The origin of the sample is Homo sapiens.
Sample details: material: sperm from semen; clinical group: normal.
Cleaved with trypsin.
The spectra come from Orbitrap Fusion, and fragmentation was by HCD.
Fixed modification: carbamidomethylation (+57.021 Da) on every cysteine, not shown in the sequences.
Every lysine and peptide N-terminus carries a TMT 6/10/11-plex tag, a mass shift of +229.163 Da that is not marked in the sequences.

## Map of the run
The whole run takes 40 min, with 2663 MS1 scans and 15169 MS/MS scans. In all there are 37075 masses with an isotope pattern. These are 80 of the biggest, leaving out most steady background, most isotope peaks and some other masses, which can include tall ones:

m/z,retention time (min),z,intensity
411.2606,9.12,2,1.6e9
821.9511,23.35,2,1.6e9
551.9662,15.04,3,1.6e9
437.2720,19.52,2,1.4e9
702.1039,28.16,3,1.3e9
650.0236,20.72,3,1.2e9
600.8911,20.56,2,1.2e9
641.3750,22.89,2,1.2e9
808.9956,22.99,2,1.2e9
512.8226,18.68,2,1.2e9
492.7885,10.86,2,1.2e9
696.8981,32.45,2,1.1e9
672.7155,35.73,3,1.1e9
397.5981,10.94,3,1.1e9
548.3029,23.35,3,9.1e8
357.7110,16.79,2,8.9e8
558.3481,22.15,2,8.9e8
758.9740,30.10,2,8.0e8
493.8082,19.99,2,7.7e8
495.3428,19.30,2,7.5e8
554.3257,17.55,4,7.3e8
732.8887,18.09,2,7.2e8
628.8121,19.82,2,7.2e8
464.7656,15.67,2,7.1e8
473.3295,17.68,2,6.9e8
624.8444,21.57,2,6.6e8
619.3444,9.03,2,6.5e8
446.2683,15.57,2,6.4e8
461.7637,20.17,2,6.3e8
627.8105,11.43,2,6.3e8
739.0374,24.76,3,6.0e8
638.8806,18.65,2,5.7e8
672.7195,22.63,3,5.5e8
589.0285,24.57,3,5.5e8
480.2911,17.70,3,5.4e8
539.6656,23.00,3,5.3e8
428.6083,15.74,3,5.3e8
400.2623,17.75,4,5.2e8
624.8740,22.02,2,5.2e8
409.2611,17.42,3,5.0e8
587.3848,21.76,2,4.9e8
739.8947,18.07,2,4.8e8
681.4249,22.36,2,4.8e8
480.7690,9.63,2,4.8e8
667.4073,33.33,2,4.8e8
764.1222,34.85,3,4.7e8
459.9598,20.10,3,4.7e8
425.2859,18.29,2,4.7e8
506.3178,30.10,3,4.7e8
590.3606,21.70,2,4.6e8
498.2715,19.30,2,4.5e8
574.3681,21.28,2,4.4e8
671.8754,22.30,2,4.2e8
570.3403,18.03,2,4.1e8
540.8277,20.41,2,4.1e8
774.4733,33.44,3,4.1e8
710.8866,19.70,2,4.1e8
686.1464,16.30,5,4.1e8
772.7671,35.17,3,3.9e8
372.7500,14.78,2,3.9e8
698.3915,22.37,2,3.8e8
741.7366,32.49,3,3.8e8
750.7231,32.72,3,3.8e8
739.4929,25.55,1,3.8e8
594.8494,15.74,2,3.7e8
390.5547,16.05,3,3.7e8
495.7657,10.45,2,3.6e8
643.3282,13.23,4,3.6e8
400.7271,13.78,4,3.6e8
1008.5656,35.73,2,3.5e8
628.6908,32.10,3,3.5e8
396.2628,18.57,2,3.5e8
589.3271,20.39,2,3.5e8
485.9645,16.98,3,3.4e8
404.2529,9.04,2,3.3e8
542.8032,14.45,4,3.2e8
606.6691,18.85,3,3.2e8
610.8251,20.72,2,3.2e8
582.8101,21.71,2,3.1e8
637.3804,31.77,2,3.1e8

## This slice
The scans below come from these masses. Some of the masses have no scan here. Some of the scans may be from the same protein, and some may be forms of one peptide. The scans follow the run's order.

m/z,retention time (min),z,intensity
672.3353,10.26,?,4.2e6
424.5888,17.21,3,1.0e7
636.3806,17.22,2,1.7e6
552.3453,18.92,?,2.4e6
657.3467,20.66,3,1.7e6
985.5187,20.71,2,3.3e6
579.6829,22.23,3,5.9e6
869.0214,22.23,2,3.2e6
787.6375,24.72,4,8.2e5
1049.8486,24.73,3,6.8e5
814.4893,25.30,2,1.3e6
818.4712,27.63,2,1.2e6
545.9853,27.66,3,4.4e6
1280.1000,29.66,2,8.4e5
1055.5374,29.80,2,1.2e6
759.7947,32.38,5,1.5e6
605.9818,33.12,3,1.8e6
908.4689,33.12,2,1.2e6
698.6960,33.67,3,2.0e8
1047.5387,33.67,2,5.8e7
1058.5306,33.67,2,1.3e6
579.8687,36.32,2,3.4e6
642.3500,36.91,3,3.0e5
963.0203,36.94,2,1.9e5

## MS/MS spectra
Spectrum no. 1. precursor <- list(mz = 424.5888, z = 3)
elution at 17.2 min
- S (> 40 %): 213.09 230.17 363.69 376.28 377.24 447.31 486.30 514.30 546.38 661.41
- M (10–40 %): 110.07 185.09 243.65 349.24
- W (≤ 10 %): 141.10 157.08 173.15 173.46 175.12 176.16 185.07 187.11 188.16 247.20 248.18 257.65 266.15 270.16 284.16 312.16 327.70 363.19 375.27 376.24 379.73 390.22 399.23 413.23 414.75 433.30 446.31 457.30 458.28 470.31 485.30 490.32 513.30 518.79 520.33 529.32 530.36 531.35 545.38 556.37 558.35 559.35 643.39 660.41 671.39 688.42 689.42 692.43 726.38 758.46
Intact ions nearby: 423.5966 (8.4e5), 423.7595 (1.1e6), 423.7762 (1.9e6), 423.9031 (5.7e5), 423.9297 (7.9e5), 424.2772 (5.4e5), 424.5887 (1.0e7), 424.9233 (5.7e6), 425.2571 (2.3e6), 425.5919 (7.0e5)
Labelled peaks:
  110.07 immonium H
  185.09 internal-PD-CO
  213.09 internal-PD
  230.17 intact tag
  257.65 b2²⁺
  312.16 internal-PDV
  349.24 a1
  363.69 b4²⁺
  376.28 y1
  377.24 b1
  379.73 y5²⁺
  413.23 b5²⁺
  447.31 y2
  486.30 a2
  514.30 b2
  546.38 y3
  643.39 y4-H2O
  661.41 y4
  726.38 b4
  758.46 y5
Peptide call: FHPDVAK
Est. probability: 0.99

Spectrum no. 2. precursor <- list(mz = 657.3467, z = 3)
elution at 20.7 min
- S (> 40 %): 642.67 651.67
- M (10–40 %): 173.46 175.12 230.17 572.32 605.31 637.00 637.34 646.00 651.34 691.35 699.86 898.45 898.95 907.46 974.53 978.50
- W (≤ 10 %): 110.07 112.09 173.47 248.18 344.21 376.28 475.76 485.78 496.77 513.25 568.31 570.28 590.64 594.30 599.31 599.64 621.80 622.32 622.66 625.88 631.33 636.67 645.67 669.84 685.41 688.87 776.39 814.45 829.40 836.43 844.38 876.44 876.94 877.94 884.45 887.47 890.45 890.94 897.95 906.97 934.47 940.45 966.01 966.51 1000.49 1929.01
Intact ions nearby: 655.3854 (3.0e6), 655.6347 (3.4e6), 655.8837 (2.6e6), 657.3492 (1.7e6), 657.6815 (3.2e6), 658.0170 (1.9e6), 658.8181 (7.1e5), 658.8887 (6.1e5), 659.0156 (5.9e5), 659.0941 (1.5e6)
Labelled peaks:
  112.09 immonium R-NH3
  175.12 y1
  230.17 intact tag
  344.21 b1
  496.77 b6²⁺
  572.32 b3
  651.34 parent-H2O³⁺
  651.67 parent-NH3³⁺
  685.41 b4
  691.35 y11-NH3²⁺
  699.86 y11²⁺
  776.39 b11-NH3²⁺
  836.43 b5
  898.45 b13²⁺
  898.95 b13²⁺ 13C
  974.53 b6-H2O
  978.50 y8
Peptide call: NLDIERPTYTNLNR and a sodium ion in place of a proton (+21.982 Da), position not fixed by the fragments
Est. probability: 0.35

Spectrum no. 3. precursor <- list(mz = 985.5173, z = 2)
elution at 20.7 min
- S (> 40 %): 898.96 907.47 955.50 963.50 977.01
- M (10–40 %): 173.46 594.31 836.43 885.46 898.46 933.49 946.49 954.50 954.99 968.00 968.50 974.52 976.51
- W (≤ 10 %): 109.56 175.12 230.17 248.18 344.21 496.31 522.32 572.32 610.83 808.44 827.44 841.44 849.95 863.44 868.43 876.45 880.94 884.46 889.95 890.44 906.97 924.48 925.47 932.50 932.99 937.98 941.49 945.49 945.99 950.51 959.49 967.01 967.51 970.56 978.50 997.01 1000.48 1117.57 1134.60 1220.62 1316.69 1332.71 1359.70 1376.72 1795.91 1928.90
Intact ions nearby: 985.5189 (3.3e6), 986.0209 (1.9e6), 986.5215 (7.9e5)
Labelled peaks:
  175.12 y1
  230.17 intact tag
  344.21 b1
  594.31 b3
  808.44 a5
  836.43 b5
  841.44 b12²⁺
  863.44 y7-H2O
  889.95 b13-NH3²⁺
  890.44 b13-NH3²⁺ 13C
  898.46 b13²⁺
  974.52 b6-H2O
  976.51 parent-H2O²⁺
  977.01 parent-NH3²⁺
  978.50 y8
  1117.57 y9-NH3
  1134.60 y9
  1359.70 y11-NH3
  1376.72 y11
  1795.91 b13
Peptide call: NLDIERPTYTNLNR, carrying a sodium ion in place of a proton (+21.982 Da) at an undetermined site
Est. probability: 0.40

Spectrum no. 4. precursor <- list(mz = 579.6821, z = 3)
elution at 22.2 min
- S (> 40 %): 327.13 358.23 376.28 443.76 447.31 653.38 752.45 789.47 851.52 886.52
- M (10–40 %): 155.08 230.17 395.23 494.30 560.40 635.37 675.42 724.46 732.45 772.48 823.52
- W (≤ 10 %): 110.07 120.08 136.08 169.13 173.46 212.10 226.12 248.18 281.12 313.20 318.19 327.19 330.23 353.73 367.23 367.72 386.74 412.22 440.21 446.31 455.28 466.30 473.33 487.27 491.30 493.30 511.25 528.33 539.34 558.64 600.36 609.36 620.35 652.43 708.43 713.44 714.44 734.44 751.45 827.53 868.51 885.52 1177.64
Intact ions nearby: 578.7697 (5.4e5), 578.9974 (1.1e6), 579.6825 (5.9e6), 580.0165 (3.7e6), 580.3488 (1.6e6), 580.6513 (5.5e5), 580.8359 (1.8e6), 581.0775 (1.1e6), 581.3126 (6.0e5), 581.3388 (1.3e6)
Labelled peaks:
  155.08 internal-PG
  212.10 internal-PGG
  230.17 intact tag
  327.13 internal-PGGD
  330.23 a1
  358.23 b1
  376.28 y1
  395.23 internal-PPTV
  440.21 internal-PGGDL
  443.76 y7²⁺
  447.31 y2
  455.28 b2
  493.30 y8²⁺
  494.30 internal-PPTVV
  511.25 internal-PGGDLA
  560.40 y3
  635.37 b4-H2O
  653.38 b4
  675.42 y4
  724.46 a5
  732.45 y5
  734.44 b5-H2O
  752.45 b5
  789.47 y6
  823.52 a6
  851.52 b6
  868.51 y7-H2O
  886.52 y7
  1177.64 b10
Peptide call: QPPTVVPGGDLAK
Est. probability: 0.99

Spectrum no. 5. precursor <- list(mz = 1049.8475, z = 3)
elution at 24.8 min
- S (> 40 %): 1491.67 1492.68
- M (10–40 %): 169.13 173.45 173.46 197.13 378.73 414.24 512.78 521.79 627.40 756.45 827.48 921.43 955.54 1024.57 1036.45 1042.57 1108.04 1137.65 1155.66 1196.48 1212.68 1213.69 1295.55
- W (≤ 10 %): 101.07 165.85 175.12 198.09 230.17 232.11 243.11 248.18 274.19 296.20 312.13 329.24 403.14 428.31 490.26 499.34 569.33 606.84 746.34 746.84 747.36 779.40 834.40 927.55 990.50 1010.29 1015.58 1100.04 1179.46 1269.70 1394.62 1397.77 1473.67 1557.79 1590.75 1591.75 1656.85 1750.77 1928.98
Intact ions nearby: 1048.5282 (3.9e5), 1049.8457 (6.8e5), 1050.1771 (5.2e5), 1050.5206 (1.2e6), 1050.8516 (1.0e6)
Labelled peaks:
  101.07 immonium Q
  169.13 internal-VP-CO
  175.12 y1
  197.13 internal-VP
  230.17 intact tag
  243.11 internal-GGQ
  274.19 y2
  296.20 internal-VPV
  329.24 b1
  403.14 internal-GGQC
  428.31 b2
  490.26 y4
  499.34 b3
  627.40 b4
  746.34 y13²⁺
  746.84 y13²⁺ 13C
  747.36 y6
  756.45 b5
  827.48 b6
  834.40 y7
  921.43 y8
  927.55 a7
  955.54 b7
  1024.57 b8-H2O
  1036.45 y9
  1042.57 b8
  1137.65 b9-H2O
  1155.66 b9
  1179.46 y10-NH3
  1196.48 y10
  1212.68 b10
  1213.69 b10 13C
  1269.70 b11
  1295.55 y11
  1394.62 y12
  1397.77 b12
  1473.67 y13-H2O
  1491.67 y13
  1492.68 y13 13C
  1557.79 b13
  1590.75 y14
  1591.75 y14 13C
  1656.85 b14
  1750.77 y15
Peptide call: VVAQEAQSLGGQCVPVVCDSSQESEVR
Est. probability: 0.99

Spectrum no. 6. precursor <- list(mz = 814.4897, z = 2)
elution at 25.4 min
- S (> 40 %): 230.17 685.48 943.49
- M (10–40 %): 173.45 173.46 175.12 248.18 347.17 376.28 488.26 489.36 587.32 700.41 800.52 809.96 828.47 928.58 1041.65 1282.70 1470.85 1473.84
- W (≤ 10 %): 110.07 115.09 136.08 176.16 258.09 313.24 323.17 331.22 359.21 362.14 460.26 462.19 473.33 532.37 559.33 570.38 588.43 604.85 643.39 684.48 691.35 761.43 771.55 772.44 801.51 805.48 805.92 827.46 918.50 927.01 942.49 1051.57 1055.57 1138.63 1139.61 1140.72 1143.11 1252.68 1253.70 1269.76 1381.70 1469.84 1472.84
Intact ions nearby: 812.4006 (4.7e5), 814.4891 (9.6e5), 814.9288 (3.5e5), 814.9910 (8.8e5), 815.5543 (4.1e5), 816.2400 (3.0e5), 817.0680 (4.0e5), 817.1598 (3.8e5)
Labelled peaks:
  230.17 intact tag
  331.22 a1
  359.21 b1
  376.28 y1
  460.26 a2
  488.26 b2
  489.36 y2
  559.33 a3
  587.32 b3
  588.43 y3
  685.48 y4
  700.41 b4
  805.48 parent-H2O²⁺
  828.47 b5
  943.49 b6
  1041.65 y7
  1139.61 b8
  1140.72 y8
  1269.76 y9
Peptide call: EEVLQDPVLK
Est. probability: 0.99

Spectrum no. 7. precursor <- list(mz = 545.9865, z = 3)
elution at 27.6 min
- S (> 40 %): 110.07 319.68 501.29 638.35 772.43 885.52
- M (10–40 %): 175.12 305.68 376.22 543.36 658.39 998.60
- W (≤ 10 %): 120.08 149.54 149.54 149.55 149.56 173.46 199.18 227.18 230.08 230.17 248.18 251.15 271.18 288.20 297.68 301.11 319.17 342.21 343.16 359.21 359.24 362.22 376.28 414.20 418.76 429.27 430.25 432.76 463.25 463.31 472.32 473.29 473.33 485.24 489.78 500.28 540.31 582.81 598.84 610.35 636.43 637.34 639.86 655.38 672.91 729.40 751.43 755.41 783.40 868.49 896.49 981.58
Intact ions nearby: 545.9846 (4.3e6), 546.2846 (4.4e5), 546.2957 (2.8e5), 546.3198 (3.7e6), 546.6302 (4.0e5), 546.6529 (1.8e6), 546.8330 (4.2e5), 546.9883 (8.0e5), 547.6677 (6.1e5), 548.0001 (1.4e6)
Labelled peaks:
  110.07 immonium H
  175.12 y1
  199.18 internal-LL-CO
  227.18 internal-LL
  230.08 internal-ND
  230.17 intact tag
  251.15 internal-HL
  271.18 y2-NH3
  288.20 y2
  301.11 internal-NDA
  319.68 b4²⁺
  342.21 y3-NH3
  343.16 internal-LND
  359.21 b1
  359.24 y3
  376.22 b5²⁺
  414.20 internal-LNDA
  430.25 b2
  432.76 b6²⁺
  472.32 y4
  473.29 a3
  489.78 b7²⁺
  501.29 b3
  540.31 parent-NH3³⁺
  543.36 y5
  582.81 b9²⁺
  610.35 a4
  638.35 b4
  658.39 y6
  751.43 b5
  755.41 y7-NH3
  772.43 y7
  868.49 y8-NH3
  885.52 y8
  981.58 y9-NH3
  998.60 y9
Peptide call: EAAHLLNDALAIR
Est. probability: 0.99

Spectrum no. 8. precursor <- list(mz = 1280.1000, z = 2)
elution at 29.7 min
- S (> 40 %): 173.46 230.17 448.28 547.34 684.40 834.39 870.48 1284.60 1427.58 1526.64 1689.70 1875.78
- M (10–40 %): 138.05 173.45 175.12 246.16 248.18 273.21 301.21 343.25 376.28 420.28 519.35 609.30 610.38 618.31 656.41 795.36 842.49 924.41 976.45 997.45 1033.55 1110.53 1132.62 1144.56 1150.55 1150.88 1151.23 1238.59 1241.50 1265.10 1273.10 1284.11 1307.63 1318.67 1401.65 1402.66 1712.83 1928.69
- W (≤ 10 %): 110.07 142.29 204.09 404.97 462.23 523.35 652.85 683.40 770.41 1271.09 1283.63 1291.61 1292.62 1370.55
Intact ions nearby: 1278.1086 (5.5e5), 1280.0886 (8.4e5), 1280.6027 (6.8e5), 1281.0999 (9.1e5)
Labelled peaks:
  110.07 immonium H
  175.12 y1
  230.17 intact tag
  246.16 y2
  273.21 a1
  301.21 b1
  420.28 a2
  448.28 b2
  462.23 y4
  519.35 a3
  547.34 b3
  609.30 y5
  656.41 a4
  684.40 b4
  795.36 y7
  842.49 a5
  870.48 b5
  924.41 y8
  1033.55 b6
  1132.62 b7
  1241.50 y11
  1271.09 parent-H2O²⁺
  1318.67 b9
  1370.55 y12
  1427.58 y13
  1526.64 y14
  1689.70 y15
  1875.78 y16
Peptide call: AFVHWYVGEGMEEGEFSEAR
Est. probability: 0.99

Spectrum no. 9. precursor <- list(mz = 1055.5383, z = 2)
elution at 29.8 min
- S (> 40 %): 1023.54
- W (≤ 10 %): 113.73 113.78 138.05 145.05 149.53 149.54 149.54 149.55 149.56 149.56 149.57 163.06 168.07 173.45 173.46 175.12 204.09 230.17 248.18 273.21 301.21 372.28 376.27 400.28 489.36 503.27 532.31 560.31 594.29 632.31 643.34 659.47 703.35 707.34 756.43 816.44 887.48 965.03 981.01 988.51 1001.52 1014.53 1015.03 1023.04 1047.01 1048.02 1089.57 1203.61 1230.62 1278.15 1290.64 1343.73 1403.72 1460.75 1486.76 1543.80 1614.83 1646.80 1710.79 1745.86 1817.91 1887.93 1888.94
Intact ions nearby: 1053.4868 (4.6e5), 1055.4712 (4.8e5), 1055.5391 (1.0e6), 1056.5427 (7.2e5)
Labelled peaks:
  175.12 y1
  230.17 intact tag
  273.21 a1
  301.21 b1
  372.28 a2
  400.28 b2
  503.27 y4
  532.31 a3
  560.31 b3
  632.31 y5
  643.34 b4-CH4SO
  703.35 y6
  707.34 b4
  756.43 b5-CH4SO
  816.44 y7
  887.48 y8
  1023.54 parent-CH4SO²⁺
  1047.01 parent-NH3²⁺
  1089.57 y10
  1203.61 y11
  1290.64 y12
  1343.73 b11-CH4SO
  1403.72 y13
  1460.75 b12-H2O
  1486.76 y14-CH4SO
  1543.80 b13-CH4SO
  1614.83 b14-CH4SO
  1646.80 y15-CH4SO
  1710.79 y15
  1745.86 y16-CH4SO
Peptide call: AVCM[+15.9949]LSNTTAIAEAWAR
Est. probability: 0.99

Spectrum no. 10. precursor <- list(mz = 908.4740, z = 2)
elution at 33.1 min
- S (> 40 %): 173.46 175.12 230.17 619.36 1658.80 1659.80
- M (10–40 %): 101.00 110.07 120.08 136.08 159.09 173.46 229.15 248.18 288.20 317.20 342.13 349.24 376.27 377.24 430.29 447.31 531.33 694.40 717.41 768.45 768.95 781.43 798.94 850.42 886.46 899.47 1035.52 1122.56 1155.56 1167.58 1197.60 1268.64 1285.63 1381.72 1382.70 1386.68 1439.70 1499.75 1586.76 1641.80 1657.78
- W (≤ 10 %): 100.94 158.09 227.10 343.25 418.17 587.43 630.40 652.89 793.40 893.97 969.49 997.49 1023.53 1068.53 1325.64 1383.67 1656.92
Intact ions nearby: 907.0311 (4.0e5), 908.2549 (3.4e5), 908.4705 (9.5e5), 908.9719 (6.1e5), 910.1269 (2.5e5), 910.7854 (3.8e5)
Labelled peaks:
  120.08 immonium F
  158.09 y1-NH3
  175.12 y1
  230.17 intact tag
  349.24 a1
  377.24 b1
  418.17 y3-NH3
  793.40 b7
  850.42 b8
  899.47 parent-H2O²⁺
  969.49 a9
  997.49 b9
  1023.53 y9
  1068.53 b10
  1155.56 b11
  1167.58 y11
  1268.64 b12
  1325.64 y13
  1381.72 b13
  1382.70 y14
  1439.70 y15
  1641.80 b15
Peptide call: FGGGTGSGFASLLMER
Est. probability: 0.90

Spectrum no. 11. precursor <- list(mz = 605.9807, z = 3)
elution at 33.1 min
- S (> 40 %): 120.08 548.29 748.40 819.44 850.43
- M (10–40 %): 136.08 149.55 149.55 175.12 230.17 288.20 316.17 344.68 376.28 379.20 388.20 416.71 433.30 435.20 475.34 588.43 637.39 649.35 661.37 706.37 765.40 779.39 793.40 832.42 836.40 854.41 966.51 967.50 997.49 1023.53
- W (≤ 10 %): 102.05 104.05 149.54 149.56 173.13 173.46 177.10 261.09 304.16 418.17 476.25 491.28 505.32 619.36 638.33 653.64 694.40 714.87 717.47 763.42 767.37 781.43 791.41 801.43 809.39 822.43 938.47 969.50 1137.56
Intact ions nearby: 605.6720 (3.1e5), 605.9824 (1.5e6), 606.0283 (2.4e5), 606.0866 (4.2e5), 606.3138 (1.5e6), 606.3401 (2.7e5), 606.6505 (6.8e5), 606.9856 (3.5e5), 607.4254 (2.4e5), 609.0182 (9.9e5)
Same neutral mass as scan 10, in a different charge state and at about the same time. Recurring here: that scan's b7, b8, b9, y1 and y9.
Labelled peaks:
  102.05 immonium E
  104.05 immonium M
  120.08 immonium F
  175.12 y1
  230.17 intact tag
  261.09 internal-ME
  304.16 y2
  418.17 y3-NH3
  435.20 y3
  491.28 b3
  548.29 y4
  649.35 b5
  661.37 y5
  706.37 b6
  748.40 y6
  793.40 b7
  801.43 y7-H2O
  819.44 y7
  822.43 a8
  832.42 b8-H2O
  850.43 b8
  966.51 y8
  969.50 a9
  997.49 b9
  1023.53 y9
  1137.56 b11-H2O
Peptide call: FGGGTGSGFASLLMER
Est. probability: 0.99

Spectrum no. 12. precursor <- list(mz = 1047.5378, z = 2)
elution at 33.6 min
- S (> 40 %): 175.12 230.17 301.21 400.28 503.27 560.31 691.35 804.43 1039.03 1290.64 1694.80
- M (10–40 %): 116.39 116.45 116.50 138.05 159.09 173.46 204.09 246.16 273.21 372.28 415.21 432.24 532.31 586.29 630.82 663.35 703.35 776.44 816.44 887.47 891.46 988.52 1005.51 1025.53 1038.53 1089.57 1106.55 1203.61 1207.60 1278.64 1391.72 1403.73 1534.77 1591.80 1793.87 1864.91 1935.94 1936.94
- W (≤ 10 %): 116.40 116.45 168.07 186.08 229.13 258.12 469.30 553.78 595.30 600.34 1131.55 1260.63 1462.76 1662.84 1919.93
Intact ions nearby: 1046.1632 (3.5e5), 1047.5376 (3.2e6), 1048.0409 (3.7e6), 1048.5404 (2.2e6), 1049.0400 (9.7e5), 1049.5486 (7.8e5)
Relative to scan 9, the neutral mass is about 16.00 Da lighter. The peaks in common include that scan's y4, y6, y7, y8, y10, y11, y12 and y13. Shifted by that mass: scan 9's b4 to 691.35, y15 to 1694.80.
Labelled peaks:
  159.09 immonium W
  175.12 y1
  229.13 y2-NH3
  230.17 intact tag
  246.16 y2
  258.12 internal-AW
  273.21 a1
  301.21 b1
  372.28 a2
  400.28 b2
  415.21 y3-NH3
  432.24 y3
  503.27 y4
  532.31 a3
  560.31 b3
  663.35 a4
  691.35 b4
  703.35 y6
  776.44 a5
  804.43 b5
  816.44 y7
  887.47 y8
  891.46 b6
  988.52 y9
  1005.51 b7
  1038.53 parent-H2O²⁺
  1039.03 parent-NH3²⁺
  1089.57 y10
  1106.55 b8
  1203.61 y11
  1207.60 b9
  1260.63 b10-H2O
  1278.64 b10
  1290.64 y12
  1391.72 b11
  1403.73 y13
  1462.76 b12
  1534.77 y14
  1591.80 b13
  1662.84 b14
  1694.80 y15
  1793.87 y16
Peptide call: AVCMLSNTTAIAEAWAR
Est. probability: 0.99

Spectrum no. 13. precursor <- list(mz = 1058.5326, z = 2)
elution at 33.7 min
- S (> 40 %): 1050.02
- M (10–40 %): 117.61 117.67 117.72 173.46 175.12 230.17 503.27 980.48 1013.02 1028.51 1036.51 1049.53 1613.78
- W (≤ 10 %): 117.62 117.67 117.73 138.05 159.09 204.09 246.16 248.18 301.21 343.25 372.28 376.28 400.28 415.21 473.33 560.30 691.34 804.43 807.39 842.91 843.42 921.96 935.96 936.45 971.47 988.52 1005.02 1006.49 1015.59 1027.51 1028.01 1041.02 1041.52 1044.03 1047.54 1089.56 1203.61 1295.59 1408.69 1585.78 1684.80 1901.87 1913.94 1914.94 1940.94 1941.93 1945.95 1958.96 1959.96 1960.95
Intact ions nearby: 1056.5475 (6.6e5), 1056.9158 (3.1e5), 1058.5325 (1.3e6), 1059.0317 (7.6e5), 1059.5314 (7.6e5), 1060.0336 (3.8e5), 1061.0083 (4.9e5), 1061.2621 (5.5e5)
Labelled peaks: -
Peptide call: none found

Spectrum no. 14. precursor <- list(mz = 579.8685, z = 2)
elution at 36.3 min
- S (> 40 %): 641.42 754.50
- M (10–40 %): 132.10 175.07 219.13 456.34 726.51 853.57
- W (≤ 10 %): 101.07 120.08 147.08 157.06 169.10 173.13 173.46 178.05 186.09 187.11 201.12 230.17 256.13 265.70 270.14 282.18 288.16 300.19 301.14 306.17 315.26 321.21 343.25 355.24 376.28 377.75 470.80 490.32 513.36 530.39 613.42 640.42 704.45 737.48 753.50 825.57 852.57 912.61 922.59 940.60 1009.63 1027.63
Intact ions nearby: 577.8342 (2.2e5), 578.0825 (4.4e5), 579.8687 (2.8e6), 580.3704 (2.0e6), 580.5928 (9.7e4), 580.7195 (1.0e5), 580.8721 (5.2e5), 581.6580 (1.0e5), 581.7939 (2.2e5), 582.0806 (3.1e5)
Labelled peaks:
  101.07 immonium Q
  132.10 y1
  147.08 internal-SS-CO
  157.06 internal-SS-H2O
  169.10 internal-VS-H2O
  175.07 internal-SS
  186.09 internal-GQ
  187.11 internal-VS
  201.12 y2-H2O
  219.13 y2
  230.17 intact tag
  282.18 internal-IVS-H2O
  288.16 y3-H2O
  300.19 internal-IVS
  306.17 y3
  315.26 a1
  343.25 b1
  456.34 b2
  513.36 b3
  613.42 a4
  641.42 b4
  726.51 a5
  737.48 b5-NH3
  754.50 b5
  825.57 a6
  853.57 b6
  912.61 a7
  922.59 b7-H2O
  940.60 b7
  1009.63 b8-H2O
  1027.63 b8
Peptide call: LIGQIVSSI
Est. probability: 0.99

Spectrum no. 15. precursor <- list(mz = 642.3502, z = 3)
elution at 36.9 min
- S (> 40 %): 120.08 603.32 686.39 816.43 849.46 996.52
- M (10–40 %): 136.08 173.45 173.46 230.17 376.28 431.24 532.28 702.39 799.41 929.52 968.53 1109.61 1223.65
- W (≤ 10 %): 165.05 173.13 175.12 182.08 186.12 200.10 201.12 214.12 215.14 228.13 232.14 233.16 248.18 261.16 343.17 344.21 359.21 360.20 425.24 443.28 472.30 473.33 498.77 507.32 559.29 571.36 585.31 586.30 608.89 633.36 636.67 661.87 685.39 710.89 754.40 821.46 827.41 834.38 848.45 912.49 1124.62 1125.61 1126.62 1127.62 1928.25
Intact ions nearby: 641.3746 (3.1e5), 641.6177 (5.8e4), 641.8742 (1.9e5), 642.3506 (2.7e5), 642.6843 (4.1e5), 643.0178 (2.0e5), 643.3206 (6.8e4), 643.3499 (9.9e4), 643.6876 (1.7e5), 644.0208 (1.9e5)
Labelled peaks:
  120.08 immonium F
  136.08 immonium Y
  175.12 y1
  186.12 internal-NV-CO
  200.10 internal-AQ
  214.12 internal-NV
  228.13 internal-LN
  230.17 intact tag
  232.14 y2
  233.16 internal-FL-CO
  261.16 internal-FL
  343.17 y3-NH3
  359.21 b1
  360.20 y3
  431.24 y4
  472.30 b2
  532.28 y5
  571.36 b3
  585.31 y6-H2O
  586.30 y6-NH3
  603.32 y6
  636.67 parent-NH3³⁺
  686.39 b4
  702.39 y7
  799.41 y8-NH3
  816.43 y8
  821.46 a5
  849.46 b5
  912.49 y9-NH3
  929.52 y9
  968.53 a6
  996.52 b6
  1109.61 b7
  1223.65 b8
Peptide call: ELVDYFLNVATAQGR
Est. probability: 0.99

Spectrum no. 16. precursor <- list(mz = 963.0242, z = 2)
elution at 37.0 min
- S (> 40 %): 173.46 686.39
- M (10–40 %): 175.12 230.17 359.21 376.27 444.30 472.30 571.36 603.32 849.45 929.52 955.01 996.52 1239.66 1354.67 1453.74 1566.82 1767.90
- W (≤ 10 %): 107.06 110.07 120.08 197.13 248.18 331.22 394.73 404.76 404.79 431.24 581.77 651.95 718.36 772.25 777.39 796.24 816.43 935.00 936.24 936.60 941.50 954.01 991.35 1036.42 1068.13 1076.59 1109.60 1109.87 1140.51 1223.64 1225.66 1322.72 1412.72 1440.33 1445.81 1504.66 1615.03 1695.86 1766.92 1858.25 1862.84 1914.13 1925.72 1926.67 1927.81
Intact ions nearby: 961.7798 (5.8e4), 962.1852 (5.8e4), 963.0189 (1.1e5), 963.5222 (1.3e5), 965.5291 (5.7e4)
The same neutral mass as scan 15, in a different charge state and at about the same time. Shared peaks include scan 15's b6, b7, b8, y1, y4, y6, y8 and y9.
Labelled peaks:
  120.08 immonium F
  175.12 y1
  230.17 intact tag
  331.22 a1
  359.21 b1
  431.24 y4
  444.30 a2
  472.30 b2
  571.36 b3
  603.32 y6
  686.39 b4
  816.43 y8
  849.45 b5
  929.52 y9
  954.01 parent-H2O²⁺
  996.52 b6
  1076.59 y10
  1109.60 b7
  1223.64 b8
  1239.66 y11
  1322.72 b9
  1354.67 y12
  1453.74 y13
  1566.82 y14
Peptide call: ELVDYFLNVATAQGR
Est. probability: 0.99

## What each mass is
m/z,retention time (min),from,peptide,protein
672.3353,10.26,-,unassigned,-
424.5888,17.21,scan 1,FHPDVAK,KLC2
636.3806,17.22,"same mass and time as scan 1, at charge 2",FHPDVAK,KLC2
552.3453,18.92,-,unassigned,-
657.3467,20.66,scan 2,NLDIERPTYTNLNR + a sodium ion in place of a proton (+21.982 Da) (site open) (only a guess),"TUBA3C (or a close relative), if the peptide is right"
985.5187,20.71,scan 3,NLDIERPTYTNLNR + a sodium ion in place of a proton (+21.982 Da) (site open) (only a guess),"TUBA3C (or a close relative), if the peptide is right"
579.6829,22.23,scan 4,QPPTVVPGGDLAK,TUBA3C (or a close relative)
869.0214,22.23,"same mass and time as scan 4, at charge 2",QPPTVVPGGDLAK,TUBA3C (or a close relative)
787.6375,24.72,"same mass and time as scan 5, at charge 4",VVAQEAQSLGGQCVPVVCDSSQESEVR,DHRS1
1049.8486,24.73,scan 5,VVAQEAQSLGGQCVPVVCDSSQESEVR,DHRS1
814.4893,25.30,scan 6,EEVLQDPVLK,DHRS1
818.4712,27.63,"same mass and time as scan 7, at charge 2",EAAHLLNDALAIR,KLC2
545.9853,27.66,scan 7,EAAHLLNDALAIR,KLC2
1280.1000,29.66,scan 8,AFVHWYVGEGMEEGEFSEAR,TUBA3C (or a close relative)
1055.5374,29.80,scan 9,AVCM[+15.9949]LSNTTAIAEAWAR,TUBA3C (or a close relative)
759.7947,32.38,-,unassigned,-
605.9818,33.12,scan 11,FGGGTGSGFASLLMER,TUBA3C (or a close relative)
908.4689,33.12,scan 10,FGGGTGSGFASLLMER,TUBA3C (or a close relative)
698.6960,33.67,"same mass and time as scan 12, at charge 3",AVCMLSNTTAIAEAWAR,TUBA3C (or a close relative)
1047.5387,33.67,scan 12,AVCMLSNTTAIAEAWAR,TUBA3C (or a close relative)
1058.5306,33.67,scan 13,unassigned,-
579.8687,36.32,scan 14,LIGQIVSSI,TUBA3C (or a close relative)
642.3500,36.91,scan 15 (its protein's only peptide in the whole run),ELVDYFLNVATAQGR,MAN2B1 (rests on one peptide)
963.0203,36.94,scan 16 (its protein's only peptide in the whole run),ELVDYFLNVATAQGR,MAN2B1 (rests on one peptide)

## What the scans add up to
- Scans 1 and 7: 2 peptides of Kinesin light chain 2 (KLC2, Q9H0B6). These scans cover residues 258-270 and 319-325 of its 622 residues.
- Scans 4, 8, 9, 10, 11, 12 and 14: 5 peptides of Tubulin alpha-3C chain (TUBA3C, P0DPH7). These scans cover residues 141-156, 230-238, 358-370, 374-390 and 403-422 of its 450 residues. Each could also come from a close relative. Scans 2 and 3 may belong here too.
- Scans 5 and 6: 2 peptides of Dehydrogenase/reductase SDR family member 1 (DHRS1, Q96LJ7). These scans cover residues 46-72 and 208-217 of its 313 residues.